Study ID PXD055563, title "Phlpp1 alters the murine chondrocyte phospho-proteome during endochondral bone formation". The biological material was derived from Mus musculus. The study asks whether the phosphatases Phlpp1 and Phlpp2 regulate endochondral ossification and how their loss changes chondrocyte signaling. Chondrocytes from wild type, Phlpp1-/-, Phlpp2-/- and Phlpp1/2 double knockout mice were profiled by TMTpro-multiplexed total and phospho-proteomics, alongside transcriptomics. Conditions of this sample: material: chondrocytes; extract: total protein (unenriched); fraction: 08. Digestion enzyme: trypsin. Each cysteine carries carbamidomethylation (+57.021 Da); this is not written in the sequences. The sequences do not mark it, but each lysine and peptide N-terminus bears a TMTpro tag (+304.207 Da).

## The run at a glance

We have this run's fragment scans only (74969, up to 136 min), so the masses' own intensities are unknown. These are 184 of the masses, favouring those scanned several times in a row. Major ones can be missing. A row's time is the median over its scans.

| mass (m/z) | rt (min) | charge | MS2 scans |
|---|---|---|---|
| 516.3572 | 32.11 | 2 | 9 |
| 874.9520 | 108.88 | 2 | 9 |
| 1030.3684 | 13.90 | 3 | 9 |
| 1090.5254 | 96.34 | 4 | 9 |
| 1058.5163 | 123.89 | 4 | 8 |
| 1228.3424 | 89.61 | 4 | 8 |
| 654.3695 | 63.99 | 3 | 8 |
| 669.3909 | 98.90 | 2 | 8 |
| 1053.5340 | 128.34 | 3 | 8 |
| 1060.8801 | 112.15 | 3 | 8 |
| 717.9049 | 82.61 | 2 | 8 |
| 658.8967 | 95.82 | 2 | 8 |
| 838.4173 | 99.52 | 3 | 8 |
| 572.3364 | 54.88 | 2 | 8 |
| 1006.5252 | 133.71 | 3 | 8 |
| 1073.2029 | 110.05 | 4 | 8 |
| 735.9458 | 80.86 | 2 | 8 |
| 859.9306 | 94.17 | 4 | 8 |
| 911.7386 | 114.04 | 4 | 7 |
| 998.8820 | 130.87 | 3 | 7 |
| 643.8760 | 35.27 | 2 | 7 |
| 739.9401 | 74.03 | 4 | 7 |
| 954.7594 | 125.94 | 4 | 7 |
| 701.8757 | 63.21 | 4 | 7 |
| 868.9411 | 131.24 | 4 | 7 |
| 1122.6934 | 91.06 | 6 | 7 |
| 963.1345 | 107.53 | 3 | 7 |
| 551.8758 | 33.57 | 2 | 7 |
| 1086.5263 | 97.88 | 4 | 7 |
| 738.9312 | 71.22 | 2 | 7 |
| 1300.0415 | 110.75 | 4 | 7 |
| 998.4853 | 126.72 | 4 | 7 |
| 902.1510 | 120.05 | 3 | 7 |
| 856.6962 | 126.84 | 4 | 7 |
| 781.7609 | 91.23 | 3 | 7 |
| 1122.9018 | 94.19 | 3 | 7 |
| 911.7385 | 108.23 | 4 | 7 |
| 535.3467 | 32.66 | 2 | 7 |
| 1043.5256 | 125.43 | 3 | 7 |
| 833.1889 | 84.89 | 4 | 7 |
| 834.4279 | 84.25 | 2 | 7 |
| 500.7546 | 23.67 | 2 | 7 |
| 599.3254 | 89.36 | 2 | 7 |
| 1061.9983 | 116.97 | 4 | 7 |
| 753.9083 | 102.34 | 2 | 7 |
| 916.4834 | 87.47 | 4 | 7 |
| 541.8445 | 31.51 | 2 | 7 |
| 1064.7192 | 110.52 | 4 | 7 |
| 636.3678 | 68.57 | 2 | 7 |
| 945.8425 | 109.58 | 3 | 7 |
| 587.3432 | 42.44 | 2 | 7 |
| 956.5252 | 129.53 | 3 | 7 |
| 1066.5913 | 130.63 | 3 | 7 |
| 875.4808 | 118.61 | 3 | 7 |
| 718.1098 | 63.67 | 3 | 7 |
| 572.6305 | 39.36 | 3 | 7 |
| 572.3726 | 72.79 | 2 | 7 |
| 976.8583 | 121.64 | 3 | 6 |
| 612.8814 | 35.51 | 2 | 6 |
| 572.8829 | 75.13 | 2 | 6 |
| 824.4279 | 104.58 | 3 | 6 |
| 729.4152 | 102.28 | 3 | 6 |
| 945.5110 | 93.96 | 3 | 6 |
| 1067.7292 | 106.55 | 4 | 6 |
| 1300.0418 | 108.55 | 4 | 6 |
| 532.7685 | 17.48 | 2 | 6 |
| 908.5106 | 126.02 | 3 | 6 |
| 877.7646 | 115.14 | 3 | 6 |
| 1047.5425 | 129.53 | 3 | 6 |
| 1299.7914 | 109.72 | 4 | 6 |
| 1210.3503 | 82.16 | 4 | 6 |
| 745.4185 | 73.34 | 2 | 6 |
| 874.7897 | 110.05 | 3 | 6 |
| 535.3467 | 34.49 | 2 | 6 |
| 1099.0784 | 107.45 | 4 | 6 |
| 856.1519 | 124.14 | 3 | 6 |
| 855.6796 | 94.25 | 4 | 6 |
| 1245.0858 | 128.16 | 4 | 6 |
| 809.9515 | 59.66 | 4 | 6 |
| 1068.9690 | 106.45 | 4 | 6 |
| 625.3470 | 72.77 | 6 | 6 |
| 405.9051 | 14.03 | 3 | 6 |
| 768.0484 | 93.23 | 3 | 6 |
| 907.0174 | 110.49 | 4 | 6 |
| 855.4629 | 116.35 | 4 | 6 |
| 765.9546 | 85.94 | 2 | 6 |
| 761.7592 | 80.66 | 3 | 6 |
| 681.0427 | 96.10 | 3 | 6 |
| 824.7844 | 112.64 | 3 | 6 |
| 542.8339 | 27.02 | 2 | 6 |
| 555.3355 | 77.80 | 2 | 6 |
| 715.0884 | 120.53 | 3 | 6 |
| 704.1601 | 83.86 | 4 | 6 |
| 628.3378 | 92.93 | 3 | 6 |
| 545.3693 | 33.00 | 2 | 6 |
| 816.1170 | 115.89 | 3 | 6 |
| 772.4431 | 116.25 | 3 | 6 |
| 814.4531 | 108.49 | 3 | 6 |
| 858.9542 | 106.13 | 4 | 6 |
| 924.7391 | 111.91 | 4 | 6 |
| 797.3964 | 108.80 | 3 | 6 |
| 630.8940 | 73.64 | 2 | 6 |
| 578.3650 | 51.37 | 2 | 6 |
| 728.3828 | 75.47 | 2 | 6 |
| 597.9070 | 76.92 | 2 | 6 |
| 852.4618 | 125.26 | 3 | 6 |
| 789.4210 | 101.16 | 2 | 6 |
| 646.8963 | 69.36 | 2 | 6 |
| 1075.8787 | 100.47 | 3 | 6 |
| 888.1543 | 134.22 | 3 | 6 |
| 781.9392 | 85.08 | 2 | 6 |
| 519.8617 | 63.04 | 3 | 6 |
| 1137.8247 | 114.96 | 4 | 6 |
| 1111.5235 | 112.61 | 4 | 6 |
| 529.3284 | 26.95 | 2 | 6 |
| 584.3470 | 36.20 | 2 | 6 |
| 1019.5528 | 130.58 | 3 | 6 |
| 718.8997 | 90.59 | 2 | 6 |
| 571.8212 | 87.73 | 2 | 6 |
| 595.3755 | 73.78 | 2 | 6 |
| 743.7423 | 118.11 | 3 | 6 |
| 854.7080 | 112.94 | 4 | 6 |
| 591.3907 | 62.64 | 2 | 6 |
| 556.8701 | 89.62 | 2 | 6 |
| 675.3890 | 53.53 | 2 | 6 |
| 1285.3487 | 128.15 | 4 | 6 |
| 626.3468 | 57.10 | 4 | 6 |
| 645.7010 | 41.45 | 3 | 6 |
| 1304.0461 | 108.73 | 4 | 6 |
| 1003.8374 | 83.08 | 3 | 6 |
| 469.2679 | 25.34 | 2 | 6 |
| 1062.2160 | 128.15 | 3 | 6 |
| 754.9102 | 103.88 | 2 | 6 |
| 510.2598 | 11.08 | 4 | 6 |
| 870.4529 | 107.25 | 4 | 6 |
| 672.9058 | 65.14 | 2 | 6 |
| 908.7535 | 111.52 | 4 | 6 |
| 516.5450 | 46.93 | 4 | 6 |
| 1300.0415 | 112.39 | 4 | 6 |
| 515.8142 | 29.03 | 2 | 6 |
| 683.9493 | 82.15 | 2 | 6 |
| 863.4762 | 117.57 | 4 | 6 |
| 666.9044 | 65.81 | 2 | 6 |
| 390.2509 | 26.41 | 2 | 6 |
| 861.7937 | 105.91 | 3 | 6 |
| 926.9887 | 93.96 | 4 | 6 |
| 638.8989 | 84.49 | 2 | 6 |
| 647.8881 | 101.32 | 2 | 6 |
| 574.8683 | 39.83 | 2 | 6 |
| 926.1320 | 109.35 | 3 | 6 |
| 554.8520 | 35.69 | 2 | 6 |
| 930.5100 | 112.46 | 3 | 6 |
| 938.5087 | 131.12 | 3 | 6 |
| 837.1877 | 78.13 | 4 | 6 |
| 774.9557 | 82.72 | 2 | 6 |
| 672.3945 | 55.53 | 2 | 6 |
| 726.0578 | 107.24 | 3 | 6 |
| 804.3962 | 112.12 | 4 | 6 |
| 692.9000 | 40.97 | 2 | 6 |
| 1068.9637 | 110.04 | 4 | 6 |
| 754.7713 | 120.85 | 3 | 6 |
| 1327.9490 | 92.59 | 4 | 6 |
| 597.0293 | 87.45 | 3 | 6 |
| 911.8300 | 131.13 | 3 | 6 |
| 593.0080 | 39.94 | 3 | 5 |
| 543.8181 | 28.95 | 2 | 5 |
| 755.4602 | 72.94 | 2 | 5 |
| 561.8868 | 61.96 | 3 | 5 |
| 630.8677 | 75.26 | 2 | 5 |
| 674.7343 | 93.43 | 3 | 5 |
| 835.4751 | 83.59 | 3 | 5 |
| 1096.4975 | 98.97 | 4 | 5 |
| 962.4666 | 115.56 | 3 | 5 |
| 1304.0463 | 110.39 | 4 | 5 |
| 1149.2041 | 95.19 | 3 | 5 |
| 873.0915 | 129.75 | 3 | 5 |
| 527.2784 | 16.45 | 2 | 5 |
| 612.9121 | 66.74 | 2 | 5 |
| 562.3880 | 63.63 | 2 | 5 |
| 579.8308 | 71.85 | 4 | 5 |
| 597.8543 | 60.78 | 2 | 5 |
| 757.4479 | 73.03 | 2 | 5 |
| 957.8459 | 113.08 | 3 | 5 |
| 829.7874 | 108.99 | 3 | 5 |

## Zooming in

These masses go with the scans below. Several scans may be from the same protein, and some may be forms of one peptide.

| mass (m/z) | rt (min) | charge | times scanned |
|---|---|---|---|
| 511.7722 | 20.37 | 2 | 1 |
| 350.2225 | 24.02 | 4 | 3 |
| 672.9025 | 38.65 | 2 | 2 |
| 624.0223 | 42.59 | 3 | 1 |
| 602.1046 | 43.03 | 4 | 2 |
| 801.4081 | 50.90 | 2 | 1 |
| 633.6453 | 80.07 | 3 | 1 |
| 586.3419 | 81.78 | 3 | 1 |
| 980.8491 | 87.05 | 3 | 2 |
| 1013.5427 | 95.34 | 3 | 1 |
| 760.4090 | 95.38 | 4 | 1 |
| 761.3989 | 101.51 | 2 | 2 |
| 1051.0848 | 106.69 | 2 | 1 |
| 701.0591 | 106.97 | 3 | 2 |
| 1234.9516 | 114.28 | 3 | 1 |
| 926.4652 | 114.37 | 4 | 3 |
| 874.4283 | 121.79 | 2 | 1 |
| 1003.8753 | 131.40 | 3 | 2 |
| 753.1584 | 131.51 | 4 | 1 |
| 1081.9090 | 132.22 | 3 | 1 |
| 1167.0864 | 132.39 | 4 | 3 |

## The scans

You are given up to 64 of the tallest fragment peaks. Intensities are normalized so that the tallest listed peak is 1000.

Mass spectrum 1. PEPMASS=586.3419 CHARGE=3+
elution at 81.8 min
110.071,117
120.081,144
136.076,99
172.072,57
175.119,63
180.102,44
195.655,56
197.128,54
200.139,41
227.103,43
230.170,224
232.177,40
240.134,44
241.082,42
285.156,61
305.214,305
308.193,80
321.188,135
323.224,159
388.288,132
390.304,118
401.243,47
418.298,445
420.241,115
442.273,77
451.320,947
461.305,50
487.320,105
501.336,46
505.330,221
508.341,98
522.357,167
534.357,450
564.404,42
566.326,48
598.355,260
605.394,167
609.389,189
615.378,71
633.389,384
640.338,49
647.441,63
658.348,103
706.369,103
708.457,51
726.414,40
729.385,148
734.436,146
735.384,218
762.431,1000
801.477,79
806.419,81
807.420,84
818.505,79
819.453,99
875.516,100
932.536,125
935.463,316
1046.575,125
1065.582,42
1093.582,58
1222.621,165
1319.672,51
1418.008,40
Leading candidate: ISQEIGNLM(ox)K [very strong]
Peak assignments: {"172.072": "int(GN)", "285.156": "int(IGN)", "305.214": "intact tag", "390.304": "a1+", "418.298": "b1+", "451.320": "y1+", "487.320": "b2-H2O+", "505.330": "b2+", "534.357": "y2-CH4SO+", "598.355": "y2+", "605.394": "a3+", "615.378": "b3-H2O+", "633.389": "b3+", "647.441": "y3-CH4SO+", "734.436": "a4+", "762.431": "b4+", "818.505": "y5-CH4SO+", "875.516": "b5+", "932.536": "b6+", "1046.575": "b7+"}

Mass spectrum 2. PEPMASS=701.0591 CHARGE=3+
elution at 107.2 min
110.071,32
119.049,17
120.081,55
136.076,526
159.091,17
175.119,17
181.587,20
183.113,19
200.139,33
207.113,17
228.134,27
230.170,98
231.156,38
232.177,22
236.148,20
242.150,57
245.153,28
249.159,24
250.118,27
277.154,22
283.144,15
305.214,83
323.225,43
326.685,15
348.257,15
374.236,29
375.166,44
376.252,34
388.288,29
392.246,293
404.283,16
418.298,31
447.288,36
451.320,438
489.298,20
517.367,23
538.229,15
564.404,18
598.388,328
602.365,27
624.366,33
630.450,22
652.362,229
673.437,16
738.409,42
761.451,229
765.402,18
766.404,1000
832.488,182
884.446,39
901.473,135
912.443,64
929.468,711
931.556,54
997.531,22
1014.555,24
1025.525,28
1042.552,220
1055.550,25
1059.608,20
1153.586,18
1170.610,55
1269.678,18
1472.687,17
Leading candidate: SPYNYLQVAYFK [very strong]
Peak assignments: {"120.081": "immonium F", "136.076": "immonium Y", "200.139": "int(QV-CO)", "228.134": "int(QV)", "242.150": "int(LQ)", "249.159": "int(YL-CO)", "277.154": "int(YL)", "305.214": "intact tag", "375.166": "int(PYN)", "392.246": "b1+", "451.320": "y1+", "489.298": "b2+", "538.229": "int(PYNY)", "598.388": "y2+", "624.366": "a3+", "652.362": "b3+", "738.409": "a4+", "761.451": "y3+", "766.404": "b4+", "832.488": "y4+", "901.473": "a5+", "912.443": "b5-NH3+", "929.468": "b5+", "931.556": "y5+", "1014.555": "a6+", "1025.525": "b6-NH3+", "1042.552": "b6+", "1059.608": "y6+", "1153.586": "b7-NH3+", "1170.610": "b7+", "1269.678": "b8+"}

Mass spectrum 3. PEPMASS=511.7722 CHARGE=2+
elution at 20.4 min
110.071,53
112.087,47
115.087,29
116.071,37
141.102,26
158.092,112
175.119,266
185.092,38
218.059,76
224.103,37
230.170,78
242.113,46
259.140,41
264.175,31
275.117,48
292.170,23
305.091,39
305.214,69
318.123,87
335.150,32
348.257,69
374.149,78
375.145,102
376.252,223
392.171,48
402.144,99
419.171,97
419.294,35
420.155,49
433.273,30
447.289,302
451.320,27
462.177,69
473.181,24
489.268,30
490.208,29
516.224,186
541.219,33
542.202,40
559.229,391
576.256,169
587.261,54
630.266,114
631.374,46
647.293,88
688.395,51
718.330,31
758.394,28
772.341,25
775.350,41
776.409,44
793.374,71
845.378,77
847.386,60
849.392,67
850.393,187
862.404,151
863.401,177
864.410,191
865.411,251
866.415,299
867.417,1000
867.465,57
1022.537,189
Leading candidate: AAPSGCR [very strong]
Peak assignments: {"112.087": "immonium R-NH3", "158.092": "y1-NH3+", "175.119": "y1+", "224.103": "int(PSG-H2O)", "242.113": "int(PSG)", "305.091": "int(SGC)", "305.214": "intact tag", "318.123": "y2-NH3+", "335.150": "y2+", "348.257": "a1+", "375.145": "y3-NH3+", "376.252": "b1+", "392.171": "y3+", "402.144": "int(PSGC)", "419.294": "a2+", "447.289": "b2+", "462.177": "y4-NH3+", "559.229": "y5-NH3+", "576.256": "y5+", "630.266": "y6-NH3+", "631.374": "b4+", "647.293": "y6+", "688.395": "b5+", "1022.537": "p+"}

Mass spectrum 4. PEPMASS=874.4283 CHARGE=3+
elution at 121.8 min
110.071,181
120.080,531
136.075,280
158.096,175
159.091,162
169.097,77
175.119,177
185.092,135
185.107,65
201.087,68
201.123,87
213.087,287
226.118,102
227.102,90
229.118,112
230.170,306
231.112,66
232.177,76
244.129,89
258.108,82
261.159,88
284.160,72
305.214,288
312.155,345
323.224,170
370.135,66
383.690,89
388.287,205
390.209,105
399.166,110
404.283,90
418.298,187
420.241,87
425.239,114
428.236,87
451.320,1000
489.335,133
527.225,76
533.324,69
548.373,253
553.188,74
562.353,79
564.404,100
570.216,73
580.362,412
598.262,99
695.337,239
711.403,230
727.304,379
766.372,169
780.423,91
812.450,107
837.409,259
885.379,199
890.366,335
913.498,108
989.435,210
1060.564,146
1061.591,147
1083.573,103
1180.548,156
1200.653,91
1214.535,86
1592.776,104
Leading candidate: SGMDAALDDLIDTLGGHEDTNR at M+1 [strong]
Peak assignments: {"110.071": "immonium H", "175.119": "y1+", "305.214": "intact tag", "390.209": "y3+", "695.337": "b4+", "766.372": "b5+", "837.409": "b6+", "885.379": "y8+", "1180.548": "b9+", "1214.535": "y11+"}

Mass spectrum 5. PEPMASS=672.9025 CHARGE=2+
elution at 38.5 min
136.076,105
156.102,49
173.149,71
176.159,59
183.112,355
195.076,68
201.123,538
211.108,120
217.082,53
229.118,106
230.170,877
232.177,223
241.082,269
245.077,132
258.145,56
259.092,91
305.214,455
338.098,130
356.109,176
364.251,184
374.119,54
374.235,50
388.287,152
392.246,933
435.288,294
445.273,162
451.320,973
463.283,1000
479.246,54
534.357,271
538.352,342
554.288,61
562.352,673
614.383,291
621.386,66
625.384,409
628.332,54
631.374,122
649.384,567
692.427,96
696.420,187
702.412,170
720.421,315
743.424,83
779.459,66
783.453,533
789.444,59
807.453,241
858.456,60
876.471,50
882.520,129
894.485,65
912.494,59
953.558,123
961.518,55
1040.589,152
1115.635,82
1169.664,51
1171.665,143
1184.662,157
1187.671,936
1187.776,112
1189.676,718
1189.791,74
Leading candidate: SAVSASSK [very strong]
Peak assignments: {"258.145": "int(AVS)", "305.214": "intact tag", "364.251": "a1+", "392.246": "b1+", "435.288": "a2+", "445.273": "b2-H2O+", "451.320": "y1+", "463.283": "b2+", "534.357": "a3+", "538.352": "y2+", "562.352": "b3+", "621.386": "a4+", "625.384": "y3+", "631.374": "b4-H2O+", "649.384": "b4+", "692.427": "a5+", "696.420": "y4+", "702.412": "b5-H2O+", "720.421": "b5+", "779.459": "a6+", "783.453": "y5+", "789.444": "b6-H2O+", "807.453": "b6+", "876.471": "b7-H2O+", "882.520": "y6+", "894.485": "b7+", "953.558": "y7+"}

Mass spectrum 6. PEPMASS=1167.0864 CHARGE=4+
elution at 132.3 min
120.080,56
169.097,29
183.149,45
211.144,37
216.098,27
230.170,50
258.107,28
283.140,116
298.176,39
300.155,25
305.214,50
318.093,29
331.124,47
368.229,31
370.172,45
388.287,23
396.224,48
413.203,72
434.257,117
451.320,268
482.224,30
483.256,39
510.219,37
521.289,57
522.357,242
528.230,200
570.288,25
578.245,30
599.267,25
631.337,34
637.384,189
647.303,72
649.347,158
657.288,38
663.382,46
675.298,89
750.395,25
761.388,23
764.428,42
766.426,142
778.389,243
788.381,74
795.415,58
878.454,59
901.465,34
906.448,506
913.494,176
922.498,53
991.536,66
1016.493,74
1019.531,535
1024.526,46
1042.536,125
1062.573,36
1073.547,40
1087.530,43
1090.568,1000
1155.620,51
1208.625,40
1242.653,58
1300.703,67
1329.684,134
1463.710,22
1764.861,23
Leading candidate: ESQEQLAPLSDDFLLDALSQDFSSPANISSLEFEDAK [very strong]
Peak assignments: {"120.080": "immonium F", "169.097": "int(AP)", "183.149": "int(PL-CO)", "211.144": "int(PL)", "216.098": "int(SQ)", "258.107": "int(QE)", "283.140": "int(PAN)", "298.176": "int(PLS)", "300.155": "int(LDA)", "305.214": "intact tag", "318.093": "int(SDD)", "331.124": "int(SQD)", "370.172": "int(SPAN)", "396.224": "int(PANI)", "413.203": "int(PLSD)", "434.257": "b1+", "451.320": "y1+", "483.256": "int(PANIS)", "521.289": "b2+", "522.357": "y2+", "528.230": "int(PLSDD)", "570.288": "int(PANISS)", "631.337": "b3-H2O+", "637.384": "y3+", "649.347": "b3+", "675.298": "int(PLSDDF)", "750.395": "a4+", "766.426": "y4+", "778.389": "b4+", "878.454": "a5+", "906.448": "b5+", "913.494": "y5+", "991.536": "a6+", "1019.531": "b6+", "1024.526": "y6-H2O+", "1042.536": "y6+", "1062.573": "a7+", "1073.547": "b7-NH3+", "1090.568": "b7+", "1155.620": "y7+", "1242.653": "y8+", "1300.703": "b9+", "1329.684": "y9+", "1764.861": "b13+"}

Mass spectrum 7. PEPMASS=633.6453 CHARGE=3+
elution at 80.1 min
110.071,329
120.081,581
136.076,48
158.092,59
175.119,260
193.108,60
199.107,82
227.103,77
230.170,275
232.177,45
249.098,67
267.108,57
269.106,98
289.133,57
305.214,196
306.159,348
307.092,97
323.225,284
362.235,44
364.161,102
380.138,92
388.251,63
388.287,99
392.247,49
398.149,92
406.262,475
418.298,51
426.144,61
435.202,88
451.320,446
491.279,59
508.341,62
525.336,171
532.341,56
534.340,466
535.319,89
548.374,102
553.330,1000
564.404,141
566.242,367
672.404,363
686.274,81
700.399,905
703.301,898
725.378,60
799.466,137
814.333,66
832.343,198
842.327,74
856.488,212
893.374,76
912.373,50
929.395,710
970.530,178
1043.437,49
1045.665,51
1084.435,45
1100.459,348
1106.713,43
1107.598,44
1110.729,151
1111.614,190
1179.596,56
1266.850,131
Leading candidate: TFFVGNPEHMEMR [very strong]
Peak assignments: {"110.071": "immonium H", "120.081": "immonium F", "158.092": "y1-NH3+", "175.119": "y1+", "199.107": "int(PE-CO)", "227.103": "int(PE)", "249.098": "int(EH-H2O)", "267.108": "int(EH)", "269.106": "int(HM)", "289.133": "y2-NH3+", "305.214": "intact tag", "306.159": "y2+", "364.161": "int(PEH)", "380.138": "int(EHM-H2O)", "398.149": "int(EHM)", "406.262": "b1+", "435.202": "y3+", "525.336": "a2+", "535.319": "b2-H2O+", "553.330": "b2+", "566.242": "y4+", "672.404": "a3+", "686.274": "y5-NH3+", "700.399": "b3+", "703.301": "y5+", "799.466": "b4+", "814.333": "y6-H2O+", "832.343": "y6+", "856.488": "b5+", "912.373": "y7-NH3+", "929.395": "y7+", "970.530": "b6+", "1043.437": "y8+", "1100.459": "y9+", "1179.596": "b8-NH3+"}

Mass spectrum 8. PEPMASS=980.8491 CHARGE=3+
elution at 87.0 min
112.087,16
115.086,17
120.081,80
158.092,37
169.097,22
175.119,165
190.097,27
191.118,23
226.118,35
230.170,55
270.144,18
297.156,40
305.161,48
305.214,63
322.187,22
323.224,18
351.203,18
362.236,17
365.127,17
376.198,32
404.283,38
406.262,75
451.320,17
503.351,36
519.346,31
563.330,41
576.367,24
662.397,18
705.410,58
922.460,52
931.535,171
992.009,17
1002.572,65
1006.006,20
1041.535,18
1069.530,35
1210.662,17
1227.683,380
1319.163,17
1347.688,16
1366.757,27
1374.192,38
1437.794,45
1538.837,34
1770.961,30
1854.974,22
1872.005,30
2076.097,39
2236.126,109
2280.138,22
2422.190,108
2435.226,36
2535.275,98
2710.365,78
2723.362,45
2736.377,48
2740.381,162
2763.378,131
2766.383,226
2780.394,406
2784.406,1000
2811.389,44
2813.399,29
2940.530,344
Leading candidate: TLGECGFTSQTARPQAPATVGLAFR [very strong]
Peak assignments: {"112.087": "immonium R-NH3", "120.081": "immonium F", "158.092": "y1-NH3+", "169.097": "int(AP)", "175.119": "y1+", "226.118": "int(PQ)", "270.144": "int(PAT)", "297.156": "int(PQA)", "305.161": "y2-NH3+", "305.214": "intact tag", "322.187": "y2+", "365.127": "int(CGF)", "376.198": "y3-NH3+", "406.262": "b1+", "519.346": "b2+", "563.330": "y5+", "576.367": "b3+", "662.397": "y6+", "705.410": "b4+", "922.460": "b6+", "931.535": "y9+", "1002.572": "y10+", "1041.535": "a7+", "1069.530": "b7+", "1210.662": "y12-NH3+", "1227.683": "y12+", "1366.757": "y13-NH3+", "1437.794": "y14-NH3+", "1538.837": "y15-NH3+", "1770.961": "y17+", "1854.974": "y18-NH3+", "1872.005": "y18+", "2076.097": "y20+", "2236.126": "y21+", "2422.190": "y23+", "2435.226": "b21+", "2535.275": "y24+", "2940.530": "p+"}

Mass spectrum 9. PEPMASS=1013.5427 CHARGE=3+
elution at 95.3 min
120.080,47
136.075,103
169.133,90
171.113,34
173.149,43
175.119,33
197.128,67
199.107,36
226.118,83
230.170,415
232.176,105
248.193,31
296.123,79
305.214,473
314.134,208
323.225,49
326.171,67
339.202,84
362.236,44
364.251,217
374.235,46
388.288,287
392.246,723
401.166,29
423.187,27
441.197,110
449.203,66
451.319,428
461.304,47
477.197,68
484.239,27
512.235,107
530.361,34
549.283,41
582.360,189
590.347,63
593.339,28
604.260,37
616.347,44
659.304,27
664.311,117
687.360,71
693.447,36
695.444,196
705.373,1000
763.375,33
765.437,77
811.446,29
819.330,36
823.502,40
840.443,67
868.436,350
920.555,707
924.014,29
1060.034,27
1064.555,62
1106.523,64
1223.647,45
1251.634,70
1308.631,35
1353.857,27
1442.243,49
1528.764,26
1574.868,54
Leading candidate: SPTDYPVEDAFCKPQLMK [very strong]
Peak assignments: {"120.080": "immonium F", "136.075": "immonium Y", "169.133": "int(PV-CO)", "171.113": "int(PT-CO)", "197.128": "int(PV)", "199.107": "int(PT)", "226.118": "int(PQ)", "296.123": "int(PTD-H2O)", "305.214": "intact tag", "314.134": "int(PTD)", "326.171": "int(PVE)", "339.202": "int(PQL)", "364.251": "a1+", "392.246": "b1+", "441.197": "int(PVED)", "451.319": "y1+", "461.304": "a2+", "477.197": "int(PTDY)", "512.235": "int(PVEDA)", "530.361": "int(KP)", "582.360": "y2+", "590.347": "b3+", "593.339": "int(CK)", "659.304": "int(PVEDAF)", "687.360": "b4-H2O+", "695.444": "y3+", "705.373": "b4+", "811.446": "int(AFCK)", "823.502": "y4+", "840.443": "a5+", "868.436": "b5+", "920.555": "y5+", "1060.034": "b13++", "1064.555": "b7+", "1308.631": "b9+"}

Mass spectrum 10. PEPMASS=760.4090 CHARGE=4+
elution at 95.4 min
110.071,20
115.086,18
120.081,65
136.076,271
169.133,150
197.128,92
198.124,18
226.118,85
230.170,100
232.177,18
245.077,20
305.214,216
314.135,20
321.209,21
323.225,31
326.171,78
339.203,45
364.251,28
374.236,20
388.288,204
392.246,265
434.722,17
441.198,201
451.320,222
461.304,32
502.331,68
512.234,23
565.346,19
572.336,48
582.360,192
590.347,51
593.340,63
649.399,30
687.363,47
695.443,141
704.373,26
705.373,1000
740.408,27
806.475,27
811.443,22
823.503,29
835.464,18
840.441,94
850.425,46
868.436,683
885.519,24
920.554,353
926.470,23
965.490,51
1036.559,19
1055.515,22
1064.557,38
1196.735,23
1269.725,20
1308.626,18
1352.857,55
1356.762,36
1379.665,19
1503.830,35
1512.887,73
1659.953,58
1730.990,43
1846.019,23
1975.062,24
Same neutral mass as scan 9, in a different charge state and at about the same time. Recurring here: scan 9's b5+, b7+, b9+, y1+, y2+, y3+, y4+ and y5+.
Leading candidate: SPTDYPVEDAFCKPQLMK [very strong]
Peak assignments: {"120.081": "immonium F", "136.076": "immonium Y", "169.133": "int(PV-CO)", "197.128": "int(PV)", "198.124": "int(PQ-CO)", "226.118": "int(PQ)", "245.077": "int(ED)", "305.214": "intact tag", "314.135": "int(PTD)", "326.171": "int(PVE)", "339.203": "int(PQL)", "364.251": "a1+", "392.246": "b1+", "441.198": "int(PVED)", "451.320": "y1+", "461.304": "a2+", "512.234": "int(PVEDA)", "565.346": "int(CK-CO)", "572.336": "b3-H2O+", "582.360": "y2+", "590.347": "b3+", "593.340": "int(CK)", "687.363": "b4-H2O+", "695.443": "y3+", "705.373": "b4+", "740.408": "int(FCK)", "806.475": "y4-NH3+", "811.443": "int(AFCK)", "823.503": "y4+", "840.441": "a5+", "850.425": "b5-H2O+", "868.436": "b5+", "920.554": "y5+", "965.490": "b6+", "1036.559": "a7+", "1064.557": "b7+", "1308.626": "b9+", "1352.857": "y6+", "1379.665": "b10+", "1512.887": "y7+", "1659.953": "y8+", "1730.990": "y9+", "1846.019": "y10+", "1975.062": "y11+"}

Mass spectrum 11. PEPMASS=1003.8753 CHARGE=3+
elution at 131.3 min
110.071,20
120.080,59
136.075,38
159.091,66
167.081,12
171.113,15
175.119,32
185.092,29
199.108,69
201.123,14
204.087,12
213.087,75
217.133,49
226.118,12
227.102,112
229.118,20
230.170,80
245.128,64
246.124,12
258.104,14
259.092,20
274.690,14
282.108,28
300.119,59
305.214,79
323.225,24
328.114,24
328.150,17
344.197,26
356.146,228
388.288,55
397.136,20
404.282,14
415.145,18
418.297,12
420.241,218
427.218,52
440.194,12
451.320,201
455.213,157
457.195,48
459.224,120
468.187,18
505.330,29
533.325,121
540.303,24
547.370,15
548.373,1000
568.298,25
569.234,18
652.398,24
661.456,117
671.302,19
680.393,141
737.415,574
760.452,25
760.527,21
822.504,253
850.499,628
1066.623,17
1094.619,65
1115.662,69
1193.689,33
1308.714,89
Leading candidate: DIFGIPFVDPDSWTPEEVIPK [very strong]
Peak assignments: {"120.080": "immonium F", "159.091": "immonium W", "171.113": "int(GI)", "185.092": "int(DP-CO)", "199.108": "int(TP)", "201.123": "int(EV-CO)", "213.087": "int(DP)", "217.133": "int(PF-CO)", "227.102": "int(PE)", "229.118": "int(EV)", "245.128": "int(PF)", "259.092": "int(EE)", "274.690": "y2++", "282.108": "int(PDS-H2O)", "300.119": "int(PDS)", "305.214": "intact tag", "328.114": "int(DPD)", "328.150": "int(TPE)", "344.197": "int(PFV)", "356.146": "int(PEE)", "415.145": "int(DPDS)", "420.241": "b1+", "451.320": "y1+", "455.213": "int(PEEV)", "457.195": "int(TPEE)", "459.224": "int(PFVD)", "505.330": "a2+", "533.325": "b2+", "548.373": "y2+", "568.298": "int(PEEVI)", "652.398": "a3+", "661.456": "y3+", "671.302": "int(PFVDPD)", "680.393": "b3+", "737.415": "b4+", "760.527": "y4+", "822.504": "a5+", "850.499": "b5+", "1066.623": "a7+", "1094.619": "b7+", "1115.662": "y7+", "1193.689": "b8+", "1308.714": "b9+"}

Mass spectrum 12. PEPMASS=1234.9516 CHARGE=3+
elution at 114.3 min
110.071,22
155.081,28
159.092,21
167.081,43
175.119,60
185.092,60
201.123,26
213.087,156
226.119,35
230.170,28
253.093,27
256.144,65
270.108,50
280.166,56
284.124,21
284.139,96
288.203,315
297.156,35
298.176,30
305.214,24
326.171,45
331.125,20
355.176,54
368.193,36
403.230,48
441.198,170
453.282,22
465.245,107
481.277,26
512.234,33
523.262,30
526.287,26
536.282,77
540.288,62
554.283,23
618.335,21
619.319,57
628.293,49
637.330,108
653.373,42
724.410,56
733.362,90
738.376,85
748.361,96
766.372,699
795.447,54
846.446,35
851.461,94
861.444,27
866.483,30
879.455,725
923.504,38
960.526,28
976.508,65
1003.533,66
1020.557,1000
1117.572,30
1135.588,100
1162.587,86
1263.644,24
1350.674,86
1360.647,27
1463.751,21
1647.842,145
Leading candidate: CATELPWAPDLDLGPDPSLSQDPGAAALHDLR [very strong]
Peak assignments: {"110.071": "immonium H", "155.081": "int(GP)", "159.092": "immonium W", "167.081": "int(PS-H2O)", "175.119": "y1+", "185.092": "int(PS)", "201.123": "int(SL)", "213.087": "int(PD)", "226.119": "int(PGA)", "253.093": "int(HD)", "256.144": "int(PW-CO)", "270.108": "int(GPD)", "280.166": "int(PSL-H2O)", "284.124": "int(APD)", "284.139": "int(PW)", "288.203": "y2+", "297.156": "int(PGAA)", "298.176": "int(PSL)", "305.214": "intact tag", "326.171": "int(PDL)", "331.125": "int(SQD)", "355.176": "int(PWA)", "368.193": "int(PGAAA)", "403.230": "y3+", "441.198": "int(PDLD)", "465.245": "b1+", "481.277": "int(PGAAAL)", "523.262": "y4-NH3+", "536.282": "b2+", "540.288": "y4+", "554.283": "int(PDLDL)", "619.319": "b3-H2O+", "628.293": "int(PSLSQD)", "637.330": "b3+", "653.373": "y5+", "724.410": "y6+", "738.376": "a4+", "748.361": "b4-H2O+", "766.372": "b4+", "795.447": "y7+", "851.461": "a5+", "861.444": "b5-H2O+", "866.483": "y8+", "879.455": "b5+", "923.504": "y9+", "976.508": "b6+", "1003.533": "y10-NH3+", "1020.557": "y10+", "1117.572": "y11-H2O+", "1135.588": "y11+", "1162.587": "b7+", "1263.644": "y12+", "1350.674": "y13+", "1463.751": "y14+", "1647.842": "y16+"}

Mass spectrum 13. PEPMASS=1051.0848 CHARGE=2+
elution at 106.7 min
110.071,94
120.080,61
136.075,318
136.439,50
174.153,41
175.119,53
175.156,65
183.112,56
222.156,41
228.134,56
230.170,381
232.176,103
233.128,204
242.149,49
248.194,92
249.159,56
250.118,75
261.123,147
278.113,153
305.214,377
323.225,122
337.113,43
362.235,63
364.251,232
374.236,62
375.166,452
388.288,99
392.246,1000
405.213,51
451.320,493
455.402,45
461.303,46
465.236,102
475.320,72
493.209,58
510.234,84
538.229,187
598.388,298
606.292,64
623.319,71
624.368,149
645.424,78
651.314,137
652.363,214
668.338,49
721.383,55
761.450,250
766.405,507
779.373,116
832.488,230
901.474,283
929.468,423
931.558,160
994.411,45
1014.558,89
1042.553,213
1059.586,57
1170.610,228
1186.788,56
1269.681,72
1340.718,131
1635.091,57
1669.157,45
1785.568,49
The same neutral mass as scan 2, at another charge. Recurring here: scan 2's b6+, b7+, b8+, y1+, y2+, y3+, y4+ and y5+.
Leading candidate: SPYNYLQVAYFK [very strong]
Peak assignments: {"120.080": "immonium F", "136.075": "immonium Y", "228.134": "int(QV)", "233.128": "int(PY-CO)", "242.149": "int(LQ)", "250.118": "int(YN-CO)", "261.123": "int(PY)", "278.113": "int(YN)", "305.214": "intact tag", "364.251": "a1+", "375.166": "int(PYN)", "392.246": "b1+", "405.213": "int(YLQ)", "451.320": "y1+", "461.303": "a2+", "538.229": "int(PYNY)", "598.388": "y2+", "624.368": "a3+", "651.314": "int(PYNYL)", "652.363": "b3+", "761.450": "y3+", "766.405": "b4+", "779.373": "int(PYNYLQ)", "832.488": "y4+", "901.474": "a5+", "929.468": "b5+", "931.558": "y5+", "1014.558": "a6+", "1042.553": "b6+", "1170.610": "b7+", "1269.681": "b8+", "1340.718": "b9+"}

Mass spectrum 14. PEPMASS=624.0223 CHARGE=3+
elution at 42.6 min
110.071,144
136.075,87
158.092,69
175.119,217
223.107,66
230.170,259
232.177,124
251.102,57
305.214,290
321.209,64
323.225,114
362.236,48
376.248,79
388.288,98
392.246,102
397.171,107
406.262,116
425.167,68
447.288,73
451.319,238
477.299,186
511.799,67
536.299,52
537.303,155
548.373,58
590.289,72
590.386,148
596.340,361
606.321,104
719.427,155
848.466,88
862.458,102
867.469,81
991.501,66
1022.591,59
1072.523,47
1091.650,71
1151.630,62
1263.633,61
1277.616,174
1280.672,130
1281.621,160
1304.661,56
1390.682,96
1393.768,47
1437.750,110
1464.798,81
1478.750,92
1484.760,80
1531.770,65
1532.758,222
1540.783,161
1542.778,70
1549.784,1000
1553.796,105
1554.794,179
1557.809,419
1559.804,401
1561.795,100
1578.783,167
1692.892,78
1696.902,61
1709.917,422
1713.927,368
Leading candidate: TAIEESQAERK [very strong]
Peak assignments: {"305.214": "intact tag", "406.262": "b1+", "451.319": "y1+", "477.299": "b2+", "511.799": "y6++", "590.386": "b3+", "719.427": "b4+", "848.466": "b5+", "1022.591": "y6+", "1151.630": "y7+", "1263.633": "b9+", "1280.672": "y8+", "1393.768": "y9+", "1464.798": "y10+"}

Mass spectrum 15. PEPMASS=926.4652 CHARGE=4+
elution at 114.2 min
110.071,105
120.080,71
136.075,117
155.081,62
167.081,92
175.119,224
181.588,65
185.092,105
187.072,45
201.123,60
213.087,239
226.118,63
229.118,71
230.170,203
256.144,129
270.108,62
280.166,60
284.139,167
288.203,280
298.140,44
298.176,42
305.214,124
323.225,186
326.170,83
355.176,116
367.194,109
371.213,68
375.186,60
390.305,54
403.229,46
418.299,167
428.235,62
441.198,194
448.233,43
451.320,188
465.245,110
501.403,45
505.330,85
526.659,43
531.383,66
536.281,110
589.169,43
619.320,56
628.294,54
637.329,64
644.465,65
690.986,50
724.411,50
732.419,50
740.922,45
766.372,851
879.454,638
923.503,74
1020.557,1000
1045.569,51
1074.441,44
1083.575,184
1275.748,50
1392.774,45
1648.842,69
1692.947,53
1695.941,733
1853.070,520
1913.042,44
The same neutral mass as scan 12, in a different charge state and at about the same time. Shared peaks include that scan's b4+, b5+, y1+, y2+, y3+, y6+, y9+ and y10+.
Leading candidate: CATELPWAPDLDLGPDPSLSQDPGAAALHDLR [strong]
Peak assignments: {"110.071": "immonium H", "175.119": "y1+", "226.118": "int(PGA)", "270.108": "int(GPD)", "280.166": "int(PSL-H2O)", "288.203": "y2+", "298.176": "int(PSL)", "305.214": "intact tag", "326.170": "int(PDL)", "355.176": "int(PWA)", "403.229": "y3+", "441.198": "int(PDLD)", "465.245": "b1+", "536.281": "b2+", "619.320": "b3-H2O+", "628.294": "int(PSLSQD)", "637.329": "b3+", "724.411": "y6+", "766.372": "b4+", "879.454": "b5+", "923.503": "y9+", "1020.557": "y10+"}

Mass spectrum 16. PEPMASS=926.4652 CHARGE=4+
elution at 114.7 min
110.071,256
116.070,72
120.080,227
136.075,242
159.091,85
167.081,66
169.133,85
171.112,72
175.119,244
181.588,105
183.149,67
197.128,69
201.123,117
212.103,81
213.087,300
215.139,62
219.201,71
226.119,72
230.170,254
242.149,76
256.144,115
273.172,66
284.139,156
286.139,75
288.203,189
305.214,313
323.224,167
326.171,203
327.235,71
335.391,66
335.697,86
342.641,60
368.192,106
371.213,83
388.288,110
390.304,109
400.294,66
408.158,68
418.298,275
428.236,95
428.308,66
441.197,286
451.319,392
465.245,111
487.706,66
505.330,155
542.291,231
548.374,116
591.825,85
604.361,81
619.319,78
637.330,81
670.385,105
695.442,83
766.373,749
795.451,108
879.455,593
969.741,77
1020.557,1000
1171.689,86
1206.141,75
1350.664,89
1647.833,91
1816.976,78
The same precursor as scan 15. Shared peaks include that scan's b1+, b3+, b4+, b5+, y1+, y2+ and y10+.
Leading candidate: CATELPWAPDLDLGPDPSLSQDPGAAALHDLR [strong]
Peak assignments: {"110.071": "immonium H", "159.091": "immonium W", "175.119": "y1+", "226.119": "int(PGA)", "286.139": "int(DLG)", "288.203": "y2+", "305.214": "intact tag", "326.171": "int(PDL)", "368.192": "int(PGAAA)", "441.197": "int(PDLD)", "465.245": "b1+", "619.319": "b3-H2O+", "637.330": "b3+", "766.373": "b4+", "795.451": "y7+", "879.455": "b5+", "1020.557": "y10+", "1350.664": "y13+", "1647.833": "y16+"}

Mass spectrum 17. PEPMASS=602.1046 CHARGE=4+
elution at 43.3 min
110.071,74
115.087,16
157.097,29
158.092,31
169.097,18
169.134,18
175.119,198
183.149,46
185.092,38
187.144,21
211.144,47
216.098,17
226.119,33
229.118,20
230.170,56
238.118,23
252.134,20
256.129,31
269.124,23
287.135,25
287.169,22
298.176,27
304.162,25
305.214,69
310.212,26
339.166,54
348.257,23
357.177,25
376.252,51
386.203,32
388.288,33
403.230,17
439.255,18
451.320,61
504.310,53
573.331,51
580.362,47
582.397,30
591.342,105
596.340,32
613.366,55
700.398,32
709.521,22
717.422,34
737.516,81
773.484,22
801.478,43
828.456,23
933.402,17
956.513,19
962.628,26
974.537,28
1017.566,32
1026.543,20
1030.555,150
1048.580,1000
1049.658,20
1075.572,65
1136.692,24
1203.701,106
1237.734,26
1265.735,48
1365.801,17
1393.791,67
Leading candidate: KPQSSEQPVVHEK [very strong]
Peak assignments: {"110.071": "immonium H", "305.214": "intact tag", "451.320": "y1+", "580.362": "y2+", "700.398": "y3-NH3+", "709.521": "a1+", "717.422": "y3+", "737.516": "b1+", "962.628": "b3+", "1049.658": "b4+", "1136.692": "b5+", "1237.734": "a6+", "1265.735": "b6+", "1365.801": "a7+", "1393.791": "b7+"}

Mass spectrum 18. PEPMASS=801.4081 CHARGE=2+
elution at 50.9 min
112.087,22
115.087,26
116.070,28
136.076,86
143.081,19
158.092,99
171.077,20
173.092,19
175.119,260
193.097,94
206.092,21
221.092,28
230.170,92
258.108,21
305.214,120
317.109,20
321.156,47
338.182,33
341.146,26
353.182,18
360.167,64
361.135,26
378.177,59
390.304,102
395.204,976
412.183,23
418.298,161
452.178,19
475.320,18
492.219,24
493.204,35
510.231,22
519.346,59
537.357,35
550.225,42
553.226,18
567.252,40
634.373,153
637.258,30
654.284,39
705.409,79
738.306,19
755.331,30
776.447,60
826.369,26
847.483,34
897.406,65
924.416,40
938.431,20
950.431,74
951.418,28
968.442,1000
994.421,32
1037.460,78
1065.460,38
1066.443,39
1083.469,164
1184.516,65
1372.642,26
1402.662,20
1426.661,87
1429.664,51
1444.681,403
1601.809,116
Leading candidate: LTN(deam)AAATSGDGYR [very strong]
Peak assignments: {"112.087": "immonium R-NH3", "115.087": "int(AA-CO)", "136.076": "immonium Y", "143.081": "int(AA)", "158.092": "y1-NH3+", "173.092": "int(AT)", "175.119": "y1+", "193.097": "int(GY-CO)", "221.092": "int(GY)", "258.108": "int(N(deam)AA)", "305.214": "intact tag", "317.109": "int(SGDG)", "321.156": "y2-NH3+", "338.182": "y2+", "361.135": "int(TSGD)", "390.304": "a1+", "395.204": "y3+", "418.298": "b1+", "492.219": "y4-H2O+", "493.204": "y4-NH3+", "510.231": "y4+", "519.346": "b2+", "550.225": "y5-NH3+", "567.252": "y5+", "634.373": "b3+", "637.258": "y6-NH3+", "654.284": "y6+", "705.409": "b4+", "738.306": "y7-NH3+", "755.331": "y7+", "776.447": "b5+", "826.369": "y8+", "847.483": "b6+", "897.406": "y9+", "950.431": "y10-H2O+", "951.418": "y10-NH3+", "968.442": "y10+", "1065.460": "y11-H2O+", "1066.443": "y11-NH3+", "1083.469": "y11+", "1184.516": "y12+", "1601.809": "p+"}

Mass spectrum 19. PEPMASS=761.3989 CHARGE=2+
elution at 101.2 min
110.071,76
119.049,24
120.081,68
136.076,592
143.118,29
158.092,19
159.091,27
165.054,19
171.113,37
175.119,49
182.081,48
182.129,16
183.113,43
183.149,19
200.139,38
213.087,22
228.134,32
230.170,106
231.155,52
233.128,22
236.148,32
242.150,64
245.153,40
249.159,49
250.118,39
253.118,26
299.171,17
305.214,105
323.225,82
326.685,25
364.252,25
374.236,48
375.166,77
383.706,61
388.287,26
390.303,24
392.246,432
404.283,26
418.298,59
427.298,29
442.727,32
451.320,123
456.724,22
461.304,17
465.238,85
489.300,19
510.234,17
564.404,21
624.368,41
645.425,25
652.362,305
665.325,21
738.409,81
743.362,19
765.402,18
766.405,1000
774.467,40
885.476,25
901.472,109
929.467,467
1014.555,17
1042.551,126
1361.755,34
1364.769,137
Relative to scan 13, this peptide measures about 579.37 Da lighter. The peaks in common include that scan's b1+, b3+, b4+, b5+ and b6+. Shifted by that mass: scan 13's y3+ to 182.081 (y1+ here), y4+ to 253.118 (y2+ here).
Leading candidate: SPYNYLQVAY [very strong]
Peak assignments: {"136.076": "immonium Y", "143.118": "int(VA-CO)", "171.113": "int(VA)", "182.081": "y1+", "200.139": "int(QV-CO)", "228.134": "int(QV)", "242.150": "int(LQ)", "253.118": "y2+", "299.171": "int(QVA)", "305.214": "intact tag", "364.252": "a1+", "375.166": "int(PYN)", "392.246": "b1+", "461.304": "a2+", "489.300": "b2+", "624.368": "a3+", "652.362": "b3+", "738.409": "a4+", "766.405": "b4+", "901.472": "a5+", "929.467": "b5+", "1014.555": "a6+", "1042.551": "b6+"}

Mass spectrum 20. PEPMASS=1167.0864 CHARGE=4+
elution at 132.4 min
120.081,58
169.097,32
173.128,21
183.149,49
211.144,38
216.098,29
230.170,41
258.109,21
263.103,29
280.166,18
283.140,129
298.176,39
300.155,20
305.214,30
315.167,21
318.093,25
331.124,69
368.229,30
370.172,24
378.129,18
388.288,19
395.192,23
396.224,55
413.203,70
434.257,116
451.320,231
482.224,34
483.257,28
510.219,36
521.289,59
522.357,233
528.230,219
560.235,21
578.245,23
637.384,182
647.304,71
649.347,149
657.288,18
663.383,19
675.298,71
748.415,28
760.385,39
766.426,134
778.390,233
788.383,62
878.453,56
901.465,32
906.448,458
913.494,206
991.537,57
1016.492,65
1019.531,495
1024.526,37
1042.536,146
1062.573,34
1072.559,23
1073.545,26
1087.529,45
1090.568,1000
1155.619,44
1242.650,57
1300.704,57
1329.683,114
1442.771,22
The same precursor as scan 6 and at about the same time. The peaks in common include scan 6's y2+, y3+, y4+, y5+, y6+, y7+, y8+ and y9+.
Leading candidate: ESQEQLAPLSDDFLLDALSQDFSSPANISSLEFEDAK [very strong]
Peak assignments: {"120.081": "immonium F", "169.097": "int(AP)", "183.149": "int(PL-CO)", "211.144": "int(PL)", "216.098": "int(SQ)", "258.109": "int(QE)", "263.103": "int(DF)", "280.166": "int(PLS-H2O)", "283.140": "int(PAN)", "298.176": "int(PLS)", "300.155": "int(LDA)", "305.214": "intact tag", "315.167": "int(NIS)", "318.093": "int(SDD)", "331.124": "int(SQD)", "370.172": "int(SPAN)", "378.129": "int(DDF)", "396.224": "int(PANI)", "413.203": "int(PLSD)", "434.257": "b1+", "451.320": "y1+", "483.257": "int(PANIS)", "521.289": "b2+", "522.357": "y2+", "528.230": "int(PLSDD)", "637.384": "y3+", "649.347": "b3+", "675.298": "int(PLSDDF)", "748.415": "y4-H2O+", "760.385": "b4-H2O+", "766.426": "y4+", "778.390": "b4+", "878.453": "a5+", "906.448": "b5+", "913.494": "y5+", "991.537": "a6+", "1019.531": "b6+", "1024.526": "y6-H2O+", "1042.536": "y6+", "1062.573": "a7+", "1072.559": "b7-H2O+", "1073.545": "b7-NH3+", "1090.568": "b7+", "1155.619": "y7+", "1242.650": "y8+", "1300.704": "b9+", "1329.683": "y9+", "1442.771": "y10+"}

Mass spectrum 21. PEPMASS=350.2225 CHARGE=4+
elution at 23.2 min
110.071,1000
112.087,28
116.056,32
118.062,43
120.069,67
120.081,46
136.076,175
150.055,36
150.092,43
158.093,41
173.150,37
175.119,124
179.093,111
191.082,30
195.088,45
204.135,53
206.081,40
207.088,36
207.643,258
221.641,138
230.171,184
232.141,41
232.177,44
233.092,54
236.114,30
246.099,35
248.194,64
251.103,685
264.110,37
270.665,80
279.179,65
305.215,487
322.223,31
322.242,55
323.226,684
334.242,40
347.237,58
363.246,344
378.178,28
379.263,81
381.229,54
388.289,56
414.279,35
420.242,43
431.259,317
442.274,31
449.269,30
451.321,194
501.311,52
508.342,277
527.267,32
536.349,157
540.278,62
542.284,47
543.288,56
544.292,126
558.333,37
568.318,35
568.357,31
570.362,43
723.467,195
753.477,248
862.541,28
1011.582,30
Leading candidate: no reliable match

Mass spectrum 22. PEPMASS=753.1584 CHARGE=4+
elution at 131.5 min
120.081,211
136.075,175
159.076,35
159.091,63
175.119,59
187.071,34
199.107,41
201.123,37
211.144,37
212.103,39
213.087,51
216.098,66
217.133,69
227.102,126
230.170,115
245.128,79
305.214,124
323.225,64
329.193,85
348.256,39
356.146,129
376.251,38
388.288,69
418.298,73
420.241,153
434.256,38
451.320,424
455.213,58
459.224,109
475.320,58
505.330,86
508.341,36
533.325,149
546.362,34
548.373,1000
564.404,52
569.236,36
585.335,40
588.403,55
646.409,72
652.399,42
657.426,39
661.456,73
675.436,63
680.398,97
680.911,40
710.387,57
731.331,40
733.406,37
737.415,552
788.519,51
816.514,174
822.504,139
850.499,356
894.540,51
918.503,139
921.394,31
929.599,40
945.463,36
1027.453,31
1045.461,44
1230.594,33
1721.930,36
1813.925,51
The same neutral mass as scan 11, in a different charge state and at about the same time. Recurring here: that scan's b1+, b2+, b3+, b4+, b5+, y1+, y2+ and y3+.
Leading candidate: DIFGIPFVDPDSWTPEEVIPK [strong]
Peak assignments: {"120.081": "immonium F", "159.091": "immonium W", "199.107": "int(TP)", "211.144": "int(IP)", "213.087": "int(DP)", "217.133": "int(PF-CO)", "227.102": "int(PE)", "245.128": "int(PF)", "305.214": "intact tag", "356.146": "int(PEE)", "420.241": "b1+", "451.320": "y1+", "455.213": "int(PEEV)", "459.224": "int(PFVD)", "505.330": "a2+", "533.325": "b2+", "548.373": "y2+", "652.399": "a3+", "661.456": "y3+", "680.398": "b3+", "737.415": "b4+", "822.504": "a5+", "850.499": "b5+"}

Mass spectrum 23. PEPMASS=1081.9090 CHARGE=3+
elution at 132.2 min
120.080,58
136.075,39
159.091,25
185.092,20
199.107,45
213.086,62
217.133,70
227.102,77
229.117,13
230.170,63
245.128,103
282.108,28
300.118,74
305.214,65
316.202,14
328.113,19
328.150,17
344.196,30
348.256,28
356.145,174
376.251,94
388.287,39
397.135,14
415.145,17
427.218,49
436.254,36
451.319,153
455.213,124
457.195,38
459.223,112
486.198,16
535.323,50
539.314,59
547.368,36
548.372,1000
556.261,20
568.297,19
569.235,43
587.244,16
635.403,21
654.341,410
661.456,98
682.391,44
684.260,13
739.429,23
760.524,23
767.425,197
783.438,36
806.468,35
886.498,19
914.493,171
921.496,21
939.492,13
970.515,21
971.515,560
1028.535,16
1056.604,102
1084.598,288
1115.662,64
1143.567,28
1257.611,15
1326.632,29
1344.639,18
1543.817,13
Against scan 22, the neutral mass is about 234.10 Da heavier. Shared peaks include scan 22's y1+, y2+ and y3+. Moved by the same mass: that scan's b1+ to 654.341 (b3+ here), b2+ to 767.425 (b4+ here), b3+ to 914.493 (b5+ here), b4+ to 971.515 (b6+ here), b5+ to 1084.598 (b7+ here).
Leading candidate: AYDIFGIPFVDPDSWTPEEVIPK [very strong]
Peak assignments: {"120.080": "immonium F", "136.075": "immonium Y", "159.091": "immonium W", "185.092": "int(DP-CO)", "199.107": "int(TP)", "213.086": "int(DP)", "217.133": "int(PF-CO)", "227.102": "int(PE)", "229.117": "int(DI)", "245.128": "int(PF)", "282.108": "int(PDS-H2O)", "300.118": "int(PDS)", "305.214": "intact tag", "328.113": "int(DPD)", "328.150": "int(TPE)", "344.196": "int(PFV)", "348.256": "a1+", "356.145": "int(PEE)", "376.251": "b1+", "415.145": "int(DPDS)", "451.319": "y1+", "455.213": "int(PEEV)", "457.195": "int(TPEE)", "459.223": "int(PFVD)", "486.198": "int(PDSW)", "539.314": "b2+", "548.372": "y2+", "568.297": "int(PEEVI)", "587.244": "int(PDSWT)", "654.341": "b3+", "661.456": "y3+", "739.429": "a4+", "760.524": "y4+", "767.425": "b4+", "886.498": "a5+", "914.493": "b5+", "971.515": "b6+", "1056.604": "a7+", "1084.598": "b7+", "1115.662": "y7+"}

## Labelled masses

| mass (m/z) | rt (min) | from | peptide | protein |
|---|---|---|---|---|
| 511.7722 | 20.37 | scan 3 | AAPSGCR | Gprc5a |
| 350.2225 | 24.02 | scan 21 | unknown | - |
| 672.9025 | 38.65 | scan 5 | SAVSASSK | Uqcrb |
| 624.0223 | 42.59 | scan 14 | TAIEESQAERK | P3h1 |
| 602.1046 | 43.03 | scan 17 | KPQSSEQPVVHEK | Cast |
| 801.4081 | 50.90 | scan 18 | LTN(deam)AAATSGDGYR | P3h1 |
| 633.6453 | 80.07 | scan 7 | TFFVGNPEHMEMR | P3h1 |
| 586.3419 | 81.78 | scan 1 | ISQEIGNLM(ox)K | P3h1 |
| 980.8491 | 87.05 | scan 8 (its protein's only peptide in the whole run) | TLGECGFTSQTARPQAPATVGLAFR | Elob (rests on one peptide) |
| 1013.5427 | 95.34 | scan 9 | SPTDYPVEDAFCKPQLMK | Gprc5a |
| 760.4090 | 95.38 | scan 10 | SPTDYPVEDAFCKPQLMK | Gprc5a |
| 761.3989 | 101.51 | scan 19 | SPYNYLQVAY | P3h1 |
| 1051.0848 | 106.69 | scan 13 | SPYNYLQVAYFK | P3h1 |
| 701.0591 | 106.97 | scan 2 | SPYNYLQVAYFK | P3h1 |
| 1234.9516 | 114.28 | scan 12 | CATELPWAPDLDLGPDPSLSQDPGAAALHDLR | P3h1 |
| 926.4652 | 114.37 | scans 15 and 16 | CATELPWAPDLDLGPDPSLSQDPGAAALHDLR | P3h1 |
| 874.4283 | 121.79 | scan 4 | SGMDAALDDLIDTLGGHEDTNR at M+1 | Cast |
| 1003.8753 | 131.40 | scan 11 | DIFGIPFVDPDSWTPEEVIPK | P3h1 |
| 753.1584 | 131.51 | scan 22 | DIFGIPFVDPDSWTPEEVIPK | P3h1 |
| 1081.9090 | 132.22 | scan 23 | AYDIFGIPFVDPDSWTPEEVIPK | P3h1 |
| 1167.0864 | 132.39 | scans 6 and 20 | ESQEQLAPLSDDFLLDALSQDFSSPANISSLEFEDAK | Cast |

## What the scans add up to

- Scans 1, 2, 7, 11, 12, 13, 14, 15, 16, 18, 19, 22 and 23: 9 peptides of Prolyl 3-hydroxylase 1 (P3h1, Q3V1T4). These scans cover residues 80-111, 147-158, 171-183, 382-404, 420-429, 492-504 and 573-583 of its 739 residues.
- Scans 3, 9 and 10: 2 peptides of G protein-coupled receptor, family C, group 5, member A (Gprc5a, G5E8C3). These scans cover residues 6-12 and 275-292 of its 356 residues.
- Scans 4, 6, 17 and 20: 3 peptides of Calpastatin (Cast, P51125). These scans cover residues 117-129, 232-253 and 576-612 of its 788 residues.